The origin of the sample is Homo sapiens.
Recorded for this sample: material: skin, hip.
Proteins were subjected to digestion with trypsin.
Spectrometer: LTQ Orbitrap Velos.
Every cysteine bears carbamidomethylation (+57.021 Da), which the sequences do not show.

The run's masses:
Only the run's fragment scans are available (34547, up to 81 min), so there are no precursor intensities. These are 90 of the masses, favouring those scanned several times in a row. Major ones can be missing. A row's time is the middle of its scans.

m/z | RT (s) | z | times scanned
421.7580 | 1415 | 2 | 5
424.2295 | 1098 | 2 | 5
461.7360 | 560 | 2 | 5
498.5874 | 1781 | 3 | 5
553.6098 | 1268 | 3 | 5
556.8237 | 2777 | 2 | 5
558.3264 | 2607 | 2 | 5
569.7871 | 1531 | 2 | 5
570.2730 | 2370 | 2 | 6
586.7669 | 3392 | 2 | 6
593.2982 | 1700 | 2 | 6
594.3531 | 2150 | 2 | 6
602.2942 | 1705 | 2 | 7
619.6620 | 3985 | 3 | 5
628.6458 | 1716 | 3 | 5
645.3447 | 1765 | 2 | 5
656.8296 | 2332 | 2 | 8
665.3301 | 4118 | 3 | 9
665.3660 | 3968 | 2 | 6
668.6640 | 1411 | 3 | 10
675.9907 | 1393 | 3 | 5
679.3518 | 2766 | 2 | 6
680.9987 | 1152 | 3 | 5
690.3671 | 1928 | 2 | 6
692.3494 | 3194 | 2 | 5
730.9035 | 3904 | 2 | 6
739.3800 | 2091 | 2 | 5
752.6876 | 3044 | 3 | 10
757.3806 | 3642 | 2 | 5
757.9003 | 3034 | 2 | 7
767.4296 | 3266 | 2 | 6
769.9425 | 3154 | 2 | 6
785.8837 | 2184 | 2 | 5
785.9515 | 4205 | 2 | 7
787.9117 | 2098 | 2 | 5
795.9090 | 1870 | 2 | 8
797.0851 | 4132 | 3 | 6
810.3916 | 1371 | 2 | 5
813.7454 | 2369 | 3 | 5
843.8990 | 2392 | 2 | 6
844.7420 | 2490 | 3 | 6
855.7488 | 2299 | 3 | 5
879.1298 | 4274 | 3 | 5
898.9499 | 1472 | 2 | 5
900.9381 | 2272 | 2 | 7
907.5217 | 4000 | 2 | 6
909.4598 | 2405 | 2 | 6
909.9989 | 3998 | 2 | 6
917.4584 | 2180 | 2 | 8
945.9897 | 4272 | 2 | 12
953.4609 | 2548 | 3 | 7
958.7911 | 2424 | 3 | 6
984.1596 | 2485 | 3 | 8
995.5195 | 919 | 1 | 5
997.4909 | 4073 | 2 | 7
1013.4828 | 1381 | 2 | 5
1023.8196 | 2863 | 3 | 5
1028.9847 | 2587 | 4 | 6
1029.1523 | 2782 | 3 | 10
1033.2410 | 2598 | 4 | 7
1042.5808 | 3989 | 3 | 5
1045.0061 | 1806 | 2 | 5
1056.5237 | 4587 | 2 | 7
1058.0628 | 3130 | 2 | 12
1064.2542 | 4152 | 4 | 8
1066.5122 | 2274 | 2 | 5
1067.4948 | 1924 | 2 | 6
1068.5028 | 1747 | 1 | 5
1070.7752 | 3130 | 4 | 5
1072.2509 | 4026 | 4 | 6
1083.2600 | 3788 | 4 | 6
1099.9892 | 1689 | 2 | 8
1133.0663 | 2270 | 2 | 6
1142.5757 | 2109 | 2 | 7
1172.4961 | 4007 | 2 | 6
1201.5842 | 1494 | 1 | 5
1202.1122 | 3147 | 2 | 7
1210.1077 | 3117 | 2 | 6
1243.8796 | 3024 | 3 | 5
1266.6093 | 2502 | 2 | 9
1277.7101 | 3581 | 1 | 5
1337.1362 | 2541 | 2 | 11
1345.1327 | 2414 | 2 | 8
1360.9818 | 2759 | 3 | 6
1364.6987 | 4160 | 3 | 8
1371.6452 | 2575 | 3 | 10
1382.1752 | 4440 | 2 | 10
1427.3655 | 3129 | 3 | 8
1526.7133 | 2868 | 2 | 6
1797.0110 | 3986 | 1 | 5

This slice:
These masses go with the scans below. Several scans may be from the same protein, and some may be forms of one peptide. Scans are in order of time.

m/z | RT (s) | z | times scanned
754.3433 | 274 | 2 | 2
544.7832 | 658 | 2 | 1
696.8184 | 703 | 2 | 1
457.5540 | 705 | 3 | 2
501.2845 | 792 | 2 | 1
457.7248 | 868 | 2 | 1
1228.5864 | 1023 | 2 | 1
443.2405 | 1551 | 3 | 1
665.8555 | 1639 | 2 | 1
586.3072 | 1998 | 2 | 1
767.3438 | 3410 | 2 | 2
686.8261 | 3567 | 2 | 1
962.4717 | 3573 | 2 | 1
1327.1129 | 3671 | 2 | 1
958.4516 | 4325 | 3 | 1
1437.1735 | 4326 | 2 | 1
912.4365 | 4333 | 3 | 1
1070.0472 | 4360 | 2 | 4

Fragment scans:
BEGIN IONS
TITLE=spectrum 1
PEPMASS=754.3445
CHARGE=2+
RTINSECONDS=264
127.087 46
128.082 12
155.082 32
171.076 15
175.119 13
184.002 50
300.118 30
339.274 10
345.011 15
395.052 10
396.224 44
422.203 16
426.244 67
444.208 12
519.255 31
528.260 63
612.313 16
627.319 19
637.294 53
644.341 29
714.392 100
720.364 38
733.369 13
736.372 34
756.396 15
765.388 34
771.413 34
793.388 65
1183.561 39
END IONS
Identified fragments: -
Putative peptide: not identified

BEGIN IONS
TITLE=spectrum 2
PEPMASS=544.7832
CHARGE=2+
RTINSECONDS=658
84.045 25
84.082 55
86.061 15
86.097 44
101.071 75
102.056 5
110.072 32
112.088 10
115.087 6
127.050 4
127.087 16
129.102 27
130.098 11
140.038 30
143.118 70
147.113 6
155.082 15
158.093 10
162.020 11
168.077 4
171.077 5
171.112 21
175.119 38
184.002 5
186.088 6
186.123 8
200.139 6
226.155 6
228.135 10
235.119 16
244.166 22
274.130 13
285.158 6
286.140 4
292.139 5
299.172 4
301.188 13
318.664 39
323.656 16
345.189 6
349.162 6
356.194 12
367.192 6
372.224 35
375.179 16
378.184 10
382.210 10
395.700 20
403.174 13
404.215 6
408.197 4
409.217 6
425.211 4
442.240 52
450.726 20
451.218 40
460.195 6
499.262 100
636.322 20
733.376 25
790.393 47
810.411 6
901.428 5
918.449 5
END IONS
Identified fragments:
m/z 84.045: imm Q-NH3
m/z 86.097: imm L/I
m/z 101.071: imm Q
m/z 110.072: imm H
m/z 112.088: imm R-NH3
m/z 127.087: GP-CO internal
m/z 143.118: a2
m/z 155.082: GP internal
m/z 158.093: y1-NH3
m/z 171.077: P(+15.99)G internal
m/z 171.112: b2
m/z 175.119: y1
m/z 186.088: QG internal
m/z 235.119: PH internal
m/z 292.139: GPH internal
m/z 299.172: b3
m/z 318.664: y6^2
m/z 345.189: y3
m/z 349.162: GPHG internal
m/z 356.194: b4
m/z 367.192: y7^2
m/z 395.700: y8^2
m/z 425.211: y4-NH3
m/z 442.240: y4
m/z 451.218: y9-NH3^2
m/z 499.262: y5
m/z 636.322: y6
m/z 733.376: y7
m/z 790.393: y8
m/z 901.428: y9-NH3
m/z 918.449: y9
Putative peptide: GLQGPHGPP(+15.99)GR - likely, 75%
From: Collagen alpha-3(V) chain (COL5A3, P25940), if the peptide is right

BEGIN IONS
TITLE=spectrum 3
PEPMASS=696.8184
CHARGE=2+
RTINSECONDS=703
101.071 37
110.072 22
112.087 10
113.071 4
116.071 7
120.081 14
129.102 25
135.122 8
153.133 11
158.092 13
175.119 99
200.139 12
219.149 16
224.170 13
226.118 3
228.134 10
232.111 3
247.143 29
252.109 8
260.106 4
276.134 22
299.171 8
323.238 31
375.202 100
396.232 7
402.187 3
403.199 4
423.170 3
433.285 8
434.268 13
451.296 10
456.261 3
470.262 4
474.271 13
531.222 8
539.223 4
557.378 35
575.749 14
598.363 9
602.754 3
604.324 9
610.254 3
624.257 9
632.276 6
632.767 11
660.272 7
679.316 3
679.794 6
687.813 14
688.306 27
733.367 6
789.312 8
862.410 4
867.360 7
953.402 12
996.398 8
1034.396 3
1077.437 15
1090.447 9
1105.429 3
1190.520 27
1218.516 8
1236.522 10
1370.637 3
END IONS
Identified fragments:
m/z 110.072: imm H
m/z 112.087: imm R-NH3
m/z 158.092: y1-NH3
m/z 175.119: y1
m/z 226.118: b2-NH3
m/z 299.171: NAL internal
m/z 456.261: y4-NH3
m/z 531.222: b4
m/z 575.749: y9^2
m/z 604.324: y5
m/z 624.257: y10-NH3^2
m/z 632.276: a5
m/z 632.767: y10^2
m/z 660.272: b5
m/z 687.813: precursor-H2O^2
m/z 688.306: precursor-NH3^2
m/z 733.367: y6
m/z 789.312: b6
m/z 862.410: y7
m/z 996.398: y8-NH3
m/z 1034.396: b8
m/z 1077.437: a9
m/z 1105.429: b9
m/z 1190.520: a10
m/z 1218.516: b10
Putative peptide: KNHEEEMNALR with a sodium ion in place of a proton (+21.982 Da); the site is not settled - probable, 90%
From: Keratin, type I cytoskeletal 14 (KRT14, P02533) (or a close relative)

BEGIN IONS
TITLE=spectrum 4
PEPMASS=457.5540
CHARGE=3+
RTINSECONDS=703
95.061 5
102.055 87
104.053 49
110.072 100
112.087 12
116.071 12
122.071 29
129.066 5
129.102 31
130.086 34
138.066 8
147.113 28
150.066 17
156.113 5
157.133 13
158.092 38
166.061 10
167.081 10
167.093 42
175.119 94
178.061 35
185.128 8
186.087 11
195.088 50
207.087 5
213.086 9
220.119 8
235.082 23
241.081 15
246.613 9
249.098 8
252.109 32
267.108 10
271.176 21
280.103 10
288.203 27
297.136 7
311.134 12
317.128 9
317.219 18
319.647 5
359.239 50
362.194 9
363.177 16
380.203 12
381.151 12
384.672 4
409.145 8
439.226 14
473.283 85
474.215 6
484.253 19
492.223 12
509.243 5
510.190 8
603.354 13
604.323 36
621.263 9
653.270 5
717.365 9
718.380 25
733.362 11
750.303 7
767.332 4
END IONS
Relative to scan 3, the neutral mass is about 21.98 Da lighter. Shared peaks include scan 3's y1, y5 and y6. Moved by the same mass: that scan's b4 to 509.243, b6 to 767.332.
Identified fragments:
m/z 102.055: imm E
m/z 104.053: imm M
m/z 110.072: imm H
m/z 112.087: imm R-NH3
m/z 157.133: AL-CO internal
m/z 158.092: y1-NH3
m/z 175.119: y1
m/z 185.128: AL internal
m/z 186.087: NA internal
m/z 246.613: b4-NH3^2
m/z 249.098: HE-H2O internal
m/z 252.109: NH internal
m/z 267.108: HE internal
m/z 271.176: y2-NH3
m/z 288.203: y2
m/z 311.134: b5-NH3^2
m/z 317.128: MNA internal
m/z 319.647: b5^2
m/z 359.239: y3
m/z 362.194: b3-H2O
m/z 363.177: b3-NH3
m/z 380.203: b3
m/z 381.151: NHE internal
m/z 473.283: y4
m/z 492.223: b4-NH3
m/z 509.243: b4
m/z 510.190: NHEE internal
m/z 604.323: y5
m/z 621.263: b5-NH3
m/z 733.362: y6
m/z 750.303: b6-NH3
m/z 767.332: b6
Putative peptide: KNHEEEMNALR - confident, 99%
From: Keratin, type I cytoskeletal 14 (KRT14, P02533) (or a close relative)

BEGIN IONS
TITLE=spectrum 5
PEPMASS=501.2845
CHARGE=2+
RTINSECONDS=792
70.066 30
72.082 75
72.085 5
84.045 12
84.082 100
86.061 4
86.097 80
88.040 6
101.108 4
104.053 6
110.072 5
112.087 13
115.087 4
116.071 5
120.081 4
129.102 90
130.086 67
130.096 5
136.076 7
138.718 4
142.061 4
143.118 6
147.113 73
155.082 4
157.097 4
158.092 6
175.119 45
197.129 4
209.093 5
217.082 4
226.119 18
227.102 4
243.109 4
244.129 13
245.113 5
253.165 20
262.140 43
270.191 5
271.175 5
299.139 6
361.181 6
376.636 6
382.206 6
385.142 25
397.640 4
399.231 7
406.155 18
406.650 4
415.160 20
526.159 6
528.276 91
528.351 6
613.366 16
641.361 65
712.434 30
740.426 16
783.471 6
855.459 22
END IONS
Identified fragments:
m/z 72.082: imm V
m/z 84.045: imm E-H2O
m/z 84.082: imm K-NH3
m/z 86.097: imm L/I
m/z 88.040: imm D
m/z 101.108: imm K
m/z 112.087: imm R-NH3
m/z 129.102: y1-H2O
m/z 130.086: y1-NH3
m/z 147.113: y1
m/z 244.129: y2-H2O
m/z 245.113: y2-NH3
m/z 253.165: b2-NH3
m/z 262.140: y2
m/z 270.191: b2
m/z 382.206: b3-NH3
m/z 399.231: b3
m/z 528.276: b4
m/z 613.366: a5
m/z 641.361: b5
m/z 712.434: a6
m/z 740.426: b6
m/z 855.459: b7
Putative peptide: LREEIVDK - confident, 99%
From: Periplakin (PPL, O60437)

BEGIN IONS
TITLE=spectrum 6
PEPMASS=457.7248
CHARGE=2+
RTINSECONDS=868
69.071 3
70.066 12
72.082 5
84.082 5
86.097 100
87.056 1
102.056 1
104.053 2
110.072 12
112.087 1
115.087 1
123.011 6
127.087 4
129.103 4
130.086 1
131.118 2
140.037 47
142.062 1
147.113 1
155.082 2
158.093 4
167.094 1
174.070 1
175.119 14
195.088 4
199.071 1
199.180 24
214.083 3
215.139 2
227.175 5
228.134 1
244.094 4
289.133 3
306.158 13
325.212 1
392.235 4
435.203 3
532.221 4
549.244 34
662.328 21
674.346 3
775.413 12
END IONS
Identified fragments: -
Putative peptide: unknown

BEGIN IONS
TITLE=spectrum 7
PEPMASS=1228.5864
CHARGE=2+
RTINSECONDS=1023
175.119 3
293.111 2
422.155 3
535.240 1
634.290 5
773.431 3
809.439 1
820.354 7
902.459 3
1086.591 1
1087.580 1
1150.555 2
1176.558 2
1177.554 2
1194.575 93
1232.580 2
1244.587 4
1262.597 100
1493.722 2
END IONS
Identified fragments:
m/z 175.119: y1
m/z 1176.558: y10-H2O
m/z 1177.554: y10-NH3
m/z 1194.575: y10
m/z 1244.587: b11-H2O
m/z 1262.597: b11
m/z 1493.722: y13
Putative peptide: KEAAM(+15.99)WETLSVTGVDKEMMQR - possible, 60%
From: Dynein axonemal assembly factor 4 (DNAAF4, Q8WXU2), if the peptide is right

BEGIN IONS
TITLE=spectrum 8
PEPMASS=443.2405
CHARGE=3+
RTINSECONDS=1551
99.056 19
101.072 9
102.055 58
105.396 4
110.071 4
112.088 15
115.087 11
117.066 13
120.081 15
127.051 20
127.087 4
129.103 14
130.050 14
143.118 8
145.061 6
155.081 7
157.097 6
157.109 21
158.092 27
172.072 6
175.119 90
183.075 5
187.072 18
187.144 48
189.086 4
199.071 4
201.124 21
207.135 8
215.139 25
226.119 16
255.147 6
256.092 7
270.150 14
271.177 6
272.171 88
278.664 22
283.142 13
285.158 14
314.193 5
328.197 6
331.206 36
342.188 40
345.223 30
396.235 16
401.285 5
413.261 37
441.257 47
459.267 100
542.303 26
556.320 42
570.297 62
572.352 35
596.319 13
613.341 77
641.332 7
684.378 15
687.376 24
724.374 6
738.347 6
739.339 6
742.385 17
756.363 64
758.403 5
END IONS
Identified fragments:
m/z 101.072: imm Q
m/z 102.055: imm E
m/z 112.088: imm R-NH3
m/z 157.109: y1-H2O
m/z 158.092: y1-NH3
m/z 175.119: y1
m/z 271.177: y2-NH3
m/z 285.158: QGV internal
m/z 314.193: a3
m/z 328.197: y3-NH3
m/z 342.188: b3
m/z 345.223: y3
m/z 413.261: a4
m/z 441.257: b4
m/z 459.267: y4
m/z 542.303: a5
m/z 570.297: b5
m/z 572.352: y5
m/z 613.341: a6
m/z 641.332: b6
m/z 687.376: y6
m/z 738.347: b7-H2O
m/z 739.339: b7-NH3
m/z 756.363: b7
Putative peptide: RQGVEADINGLR - confident, 99%
From: Keratin, type I cytoskeletal 15 (KRT15, P19012) (or a close relative)

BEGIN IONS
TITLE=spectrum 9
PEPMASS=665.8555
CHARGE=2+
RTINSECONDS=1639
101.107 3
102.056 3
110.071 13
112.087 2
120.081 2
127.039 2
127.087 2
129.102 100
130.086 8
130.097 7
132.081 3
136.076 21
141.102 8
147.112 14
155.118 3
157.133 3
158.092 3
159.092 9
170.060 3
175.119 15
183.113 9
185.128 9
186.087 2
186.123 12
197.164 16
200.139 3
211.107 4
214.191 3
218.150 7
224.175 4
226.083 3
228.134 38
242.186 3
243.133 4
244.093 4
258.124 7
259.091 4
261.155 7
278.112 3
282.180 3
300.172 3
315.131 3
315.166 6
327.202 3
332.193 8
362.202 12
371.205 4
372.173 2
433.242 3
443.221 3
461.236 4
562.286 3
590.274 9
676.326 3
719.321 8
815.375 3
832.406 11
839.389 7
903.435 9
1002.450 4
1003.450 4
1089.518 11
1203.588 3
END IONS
Identified fragments:
m/z 101.107: a1
m/z 102.056: imm E
m/z 129.102: y1-H2O
m/z 130.086: y1-NH3
m/z 147.112: y1
m/z 159.092: imm W
m/z 200.139: y2-H2O
m/z 214.191: a2
m/z 218.150: y2
m/z 224.175: b2-H2O
m/z 242.186: b2
m/z 315.131: ENA internal
m/z 315.166: y3-NH3
m/z 332.193: y3
m/z 371.205: IWA internal
m/z 372.173: LEE internal
m/z 443.221: y4-H2O
m/z 461.236: y4
m/z 590.274: y5
m/z 719.321: y6
m/z 815.375: y7-NH3
m/z 832.406: y7
m/z 903.435: y8
m/z 1089.518: y9
Putative peptide: KIWALEEENAK - confident, 99%
From: Periplakin (PPL, O60437)

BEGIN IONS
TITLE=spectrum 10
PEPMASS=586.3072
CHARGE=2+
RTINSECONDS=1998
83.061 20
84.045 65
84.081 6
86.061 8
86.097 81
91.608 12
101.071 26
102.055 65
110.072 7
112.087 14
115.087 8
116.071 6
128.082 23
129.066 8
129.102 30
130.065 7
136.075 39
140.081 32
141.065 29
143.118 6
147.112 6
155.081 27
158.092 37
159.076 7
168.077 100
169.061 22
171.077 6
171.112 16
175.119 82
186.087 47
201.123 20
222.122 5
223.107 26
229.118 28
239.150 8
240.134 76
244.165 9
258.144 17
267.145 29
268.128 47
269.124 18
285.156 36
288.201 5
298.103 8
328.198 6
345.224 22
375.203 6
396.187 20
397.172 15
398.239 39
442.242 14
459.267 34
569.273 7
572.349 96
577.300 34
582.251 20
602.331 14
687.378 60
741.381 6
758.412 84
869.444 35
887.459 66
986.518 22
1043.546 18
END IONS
Relative to scan 8, this peptide measures about 156.10 Da lighter. The peaks in common include scan 8's y1, y3, y4, y5 and y6. Shifted by that mass: scan 8's b3 to 186.087 (b2 here), b4 to 285.156 (b3 here).
Identified fragments:
m/z 84.045: imm E-H2O
m/z 86.097: imm L/I
m/z 101.071: a1
m/z 102.055: imm E
m/z 112.087: imm R-NH3
m/z 143.118: GL-CO internal
m/z 158.092: a2
m/z 168.077: b2-H2O
m/z 169.061: b2-NH3
m/z 171.112: GL internal
m/z 175.119: y1
m/z 186.087: b2
m/z 201.123: VE-CO internal
m/z 229.118: VE internal
m/z 267.145: b3-H2O
m/z 268.128: b3-NH3
m/z 285.156: b3
m/z 288.201: y2
m/z 328.198: y3-NH3
m/z 345.224: y3
m/z 396.187: b4-H2O
m/z 397.172: b4-NH3
m/z 398.239: INGL internal
m/z 442.242: y4-NH3
m/z 459.267: y4
m/z 572.349: y5
m/z 577.300: precursor-H2O^2
m/z 582.251: b6-H2O
m/z 687.378: y6
m/z 741.381: y7-NH3
m/z 758.412: y7
m/z 869.444: y8-H2O
m/z 887.459: y8
m/z 986.518: y9
m/z 1043.546: y10
Putative peptide: QGVEADINGLR - confident, 99%
From: Keratin, type I cytoskeletal 15 (KRT15, P19012) (or a close relative)

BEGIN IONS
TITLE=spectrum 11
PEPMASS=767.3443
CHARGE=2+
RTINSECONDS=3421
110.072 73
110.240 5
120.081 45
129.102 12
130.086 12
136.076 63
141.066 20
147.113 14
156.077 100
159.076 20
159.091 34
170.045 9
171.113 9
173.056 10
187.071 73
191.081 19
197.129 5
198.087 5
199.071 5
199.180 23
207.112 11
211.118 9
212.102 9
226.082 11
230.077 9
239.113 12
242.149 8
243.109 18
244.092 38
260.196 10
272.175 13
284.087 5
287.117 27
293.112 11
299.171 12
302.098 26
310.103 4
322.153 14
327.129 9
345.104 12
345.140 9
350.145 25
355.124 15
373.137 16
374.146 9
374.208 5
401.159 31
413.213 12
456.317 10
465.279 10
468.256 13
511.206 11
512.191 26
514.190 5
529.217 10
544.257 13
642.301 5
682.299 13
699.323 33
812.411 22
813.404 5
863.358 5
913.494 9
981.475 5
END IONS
Identified fragments:
m/z 110.072: imm H
m/z 136.076: imm Y
m/z 156.077: y1
m/z 159.076: a2
m/z 159.091: imm W
m/z 171.113: LG internal
m/z 173.056: DG internal
m/z 187.071: b2
m/z 226.082: b3-H2O
m/z 242.149: LQ internal
m/z 243.109: QN internal
m/z 244.092: b3
m/z 284.087: DGE-H2O internal
m/z 287.117: y2
m/z 293.112: EY internal
m/z 299.171: GLQ internal
m/z 302.098: DGE internal
m/z 345.140: a4
m/z 355.124: b4-H2O
m/z 373.137: b4
m/z 374.146: QNM internal
m/z 401.159: y3
m/z 413.213: GLQN internal
m/z 511.206: y4-H2O
m/z 512.191: y4-NH3
m/z 529.217: y4
m/z 642.301: y5
m/z 682.299: y6-NH3
m/z 699.323: y6
m/z 812.411: y7
Putative peptide: ADGEYWLGLQNMH - confident, 99%
From: Microfibril-associated glycoprotein 4 (MFAP4, P55083)

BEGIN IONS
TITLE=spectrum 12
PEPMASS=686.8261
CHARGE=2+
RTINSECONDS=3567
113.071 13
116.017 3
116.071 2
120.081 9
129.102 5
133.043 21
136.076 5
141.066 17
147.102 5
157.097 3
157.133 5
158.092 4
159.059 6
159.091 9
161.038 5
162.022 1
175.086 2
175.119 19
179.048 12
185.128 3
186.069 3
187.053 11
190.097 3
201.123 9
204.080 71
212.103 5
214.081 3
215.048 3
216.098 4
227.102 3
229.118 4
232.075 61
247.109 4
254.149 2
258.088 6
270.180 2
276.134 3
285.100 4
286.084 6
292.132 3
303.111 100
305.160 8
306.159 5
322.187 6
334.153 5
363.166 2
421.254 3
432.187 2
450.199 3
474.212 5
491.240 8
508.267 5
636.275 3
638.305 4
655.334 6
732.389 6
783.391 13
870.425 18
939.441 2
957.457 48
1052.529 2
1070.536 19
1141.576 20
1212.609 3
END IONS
Identified fragments:
m/z 120.081: imm F
m/z 133.043: a1
m/z 157.133: AL-CO internal
m/z 158.092: y1-NH3
m/z 159.091: imm W
m/z 175.119: y1
m/z 185.128: AL internal
m/z 201.123: LS internal
m/z 204.080: a2
m/z 216.098: SGA internal
m/z 232.075: b2
m/z 276.134: GAF internal
m/z 285.100: b3-H2O
m/z 303.111: b3
m/z 305.160: y2-NH3
m/z 306.159: FW-CO internal
m/z 322.187: y2
m/z 334.153: FW internal
m/z 363.166: SGAF internal
m/z 491.240: y3-NH3
m/z 508.267: y3
m/z 638.305: y4-NH3
m/z 655.334: y4
m/z 783.391: y6
m/z 870.425: y7
m/z 939.441: y8-H2O
m/z 957.457: y8
m/z 1052.529: y9-H2O
m/z 1070.536: y9
m/z 1141.576: y10
m/z 1212.609: y11
Putative peptide: CAALSSGAFWFR - confident, 99%
From: Microfibril-associated glycoprotein 4 (MFAP4, P55083)

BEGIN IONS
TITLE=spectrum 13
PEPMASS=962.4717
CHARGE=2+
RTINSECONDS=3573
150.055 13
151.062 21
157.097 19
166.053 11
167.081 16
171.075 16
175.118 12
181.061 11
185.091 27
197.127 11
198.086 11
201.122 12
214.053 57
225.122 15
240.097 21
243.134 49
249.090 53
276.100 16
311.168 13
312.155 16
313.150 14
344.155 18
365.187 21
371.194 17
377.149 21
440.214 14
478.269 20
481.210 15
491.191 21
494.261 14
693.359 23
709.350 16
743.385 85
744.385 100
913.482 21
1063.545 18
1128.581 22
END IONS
Identified fragments:
m/z 185.091: b2-CH4SO
m/z 249.090: b2
m/z 313.150: b3-CH4SO
m/z 365.187: y3
m/z 377.149: b3
m/z 478.269: y4
m/z 693.359: y6
m/z 1063.545: y9
Putative peptide: TM(+15.99)QELEIELQSQLSMK - probable, 90%
From: Keratin, type I cytoskeletal 15 (KRT15, P19012) (or a close relative)

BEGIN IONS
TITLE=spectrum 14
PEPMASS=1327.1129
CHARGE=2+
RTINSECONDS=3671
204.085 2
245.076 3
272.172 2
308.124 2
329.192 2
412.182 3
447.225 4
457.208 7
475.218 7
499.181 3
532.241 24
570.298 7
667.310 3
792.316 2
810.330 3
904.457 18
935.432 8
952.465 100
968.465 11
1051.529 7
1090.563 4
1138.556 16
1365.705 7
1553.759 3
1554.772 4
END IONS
Identified fragments: -
Putative peptide: unknown

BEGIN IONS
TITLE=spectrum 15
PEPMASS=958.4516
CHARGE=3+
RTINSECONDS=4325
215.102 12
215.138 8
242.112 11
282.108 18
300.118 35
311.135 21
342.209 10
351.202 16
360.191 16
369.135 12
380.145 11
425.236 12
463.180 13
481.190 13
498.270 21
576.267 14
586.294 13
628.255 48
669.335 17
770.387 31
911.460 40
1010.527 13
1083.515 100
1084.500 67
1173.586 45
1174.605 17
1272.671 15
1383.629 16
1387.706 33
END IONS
Identified fragments:
m/z 242.112: PGS internal
m/z 282.108: PSD-H2O internal
m/z 300.118: PSD internal
m/z 351.202: y3
m/z 380.145: b3
m/z 463.180: b4-H2O
m/z 481.190: b4
m/z 498.270: y4
m/z 576.267: b5-H2O
m/z 669.335: y6
m/z 770.387: y7
m/z 1083.515: y10
Putative peptide: TDYTLLDVLEPGSSPSDPTDTGNFGFK - probable, 90%
From: Gasdermin-A (GSDMA, Q96QA5)

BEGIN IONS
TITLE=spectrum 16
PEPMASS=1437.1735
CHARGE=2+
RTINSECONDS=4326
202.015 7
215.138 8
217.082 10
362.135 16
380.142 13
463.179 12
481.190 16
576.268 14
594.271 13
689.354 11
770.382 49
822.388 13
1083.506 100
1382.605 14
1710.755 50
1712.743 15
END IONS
Same neutral mass as scan 15, in a different charge state and at about the same time. Shared peaks include that scan's b3, b4, y7 and y10.
Identified fragments:
m/z 215.138: TL internal
m/z 217.082: b2
m/z 362.135: b3-H2O
m/z 380.142: b3
m/z 463.179: b4-H2O
m/z 481.190: b4
m/z 576.268: b5-H2O
m/z 594.271: b5
m/z 689.354: b6-H2O
m/z 770.382: y7
m/z 822.388: b7
m/z 1083.506: y10
m/z 1382.605: y13
m/z 1710.755: y17
Putative peptide: TDYTLLDVLEPGSSPSDPTDTGNFGFK - probable, 90%
From: Gasdermin-A (GSDMA, Q96QA5)

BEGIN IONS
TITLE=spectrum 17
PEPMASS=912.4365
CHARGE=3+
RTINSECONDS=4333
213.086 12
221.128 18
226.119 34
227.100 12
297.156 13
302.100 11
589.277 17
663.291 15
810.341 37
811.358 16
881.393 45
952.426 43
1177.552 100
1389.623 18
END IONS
Identified fragments:
m/z 213.086: PD internal
m/z 221.128: a2
m/z 226.119: PQ internal
m/z 297.156: PQA internal
m/z 302.100: EGD internal
m/z 589.277: y10^2
m/z 663.291: b6
m/z 810.341: y6
m/z 881.393: y7
m/z 952.426: y8
m/z 1177.552: y10
m/z 1389.623: y12
Putative peptide: TFEGDIQELLISPDPQAAFQACER - probable, 90%
From: Collagen alpha-3(V) chain (COL5A3, P25940)

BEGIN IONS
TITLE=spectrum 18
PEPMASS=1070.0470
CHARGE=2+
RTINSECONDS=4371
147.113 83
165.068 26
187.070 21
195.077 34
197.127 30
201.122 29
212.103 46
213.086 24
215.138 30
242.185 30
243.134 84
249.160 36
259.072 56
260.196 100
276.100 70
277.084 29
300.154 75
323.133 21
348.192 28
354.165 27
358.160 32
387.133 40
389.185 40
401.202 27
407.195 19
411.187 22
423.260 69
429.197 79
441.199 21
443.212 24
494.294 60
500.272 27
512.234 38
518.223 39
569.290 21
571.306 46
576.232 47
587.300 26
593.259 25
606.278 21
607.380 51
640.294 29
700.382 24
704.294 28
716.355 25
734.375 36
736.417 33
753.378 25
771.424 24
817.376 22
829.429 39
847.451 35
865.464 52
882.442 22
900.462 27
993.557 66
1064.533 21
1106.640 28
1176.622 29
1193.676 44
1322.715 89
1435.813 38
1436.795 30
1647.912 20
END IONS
Identified fragments:
m/z 147.113: y1
m/z 187.070: b2
m/z 201.122: SL internal
m/z 215.138: LE-CO internal
m/z 242.185: y2-H2O
m/z 243.134: LE internal
m/z 260.196: y2
m/z 276.100: M(+15.99)Q internal
m/z 277.084: EM(+15.99) internal
m/z 300.154: b3
m/z 348.192: LAY internal
m/z 358.160: DLE internal
m/z 389.185: M(+15.99)QI internal
m/z 401.202: a4
m/z 411.187: b4-H2O
m/z 423.260: y3
m/z 429.197: b4
m/z 443.212: EELA internal
m/z 494.294: y4
m/z 500.272: LKEE internal
m/z 512.234: b5-CH4SO
m/z 518.223: LEM(+15.99)Q internal
m/z 576.232: b5
m/z 607.380: y5
m/z 640.294: b6-CH4SO
m/z 704.294: b6
m/z 736.417: y6
m/z 753.378: b7-CH4SO
m/z 817.376: b7
m/z 847.451: y7-H2O
m/z 865.464: y7
m/z 993.557: y8
m/z 1106.640: y9
m/z 1193.676: y10
m/z 1322.715: y11
m/z 1435.813: y12
Putative peptide: ADLEM(+15.99)QIESLKEELAYLK - confident, 99%
From: Keratin, type I cytoskeletal 14 (KRT14, P02533) (or a close relative)

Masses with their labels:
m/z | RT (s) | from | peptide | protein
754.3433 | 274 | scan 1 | no label | -
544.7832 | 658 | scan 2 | GLQGPHGPP(+15.99)GR (uncertain) | COL5A3, if the peptide is right
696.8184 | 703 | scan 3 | KNHEEEMNALR plus a sodium ion in place of a proton (+21.982 Da), site not determined | KRT14 (or a close relative)
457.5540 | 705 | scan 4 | KNHEEEMNALR | KRT14 (or a close relative)
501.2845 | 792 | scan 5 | LREEIVDK | PPL
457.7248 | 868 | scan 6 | no label | -
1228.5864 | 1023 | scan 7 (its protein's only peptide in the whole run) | KEAAM(+15.99)WETLSVTGVDKEMMQR (uncertain) | DNAAF4, if the peptide is right (rests on one peptide)
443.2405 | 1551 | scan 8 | RQGVEADINGLR | KRT15 (or a close relative)
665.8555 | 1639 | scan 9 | KIWALEEENAK | PPL
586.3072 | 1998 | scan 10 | QGVEADINGLR | KRT15 (or a close relative)
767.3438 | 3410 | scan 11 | ADGEYWLGLQNMH | MFAP4
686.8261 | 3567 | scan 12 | CAALSSGAFWFR | MFAP4
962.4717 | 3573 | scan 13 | TM(+15.99)QELEIELQSQLSMK | KRT15 (or a close relative)
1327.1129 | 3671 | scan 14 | no label | -
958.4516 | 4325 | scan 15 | TDYTLLDVLEPGSSPSDPTDTGNFGFK | GSDMA
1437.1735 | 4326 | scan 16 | TDYTLLDVLEPGSSPSDPTDTGNFGFK | GSDMA
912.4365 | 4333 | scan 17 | TFEGDIQELLISPDPQAAFQACER | COL5A3
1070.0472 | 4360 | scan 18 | ADLEM(+15.99)QIESLKEELAYLK | KRT14 (or a close relative)

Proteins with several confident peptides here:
- Scans 3, 4 and 18: 2 peptides of Keratin, type I cytoskeletal 14 (KRT14, P02533). These scans cover residues 233-261 of its 472 residues. 1 of the peptides could also come from a close relative.
- Scans 5 and 9: 2 peptides of Periplakin (PPL, O60437). These scans cover residues 1157-1167 and 1251-1258 of its 1756 residues.
- Scans 8, 10 and 13: 3 peptides of Keratin, type I cytoskeletal 15 (KRT15, P19012). These scans cover residues 202-213 and 328-343 of its 456 residues. 2 of the peptides could also come from a close relative.
- Scans 11 and 12: 2 peptides of Microfibril-associated glycoprotein 4 (MFAP4, P55083). These scans cover residues 106-118 and 199-210 of its 255 residues.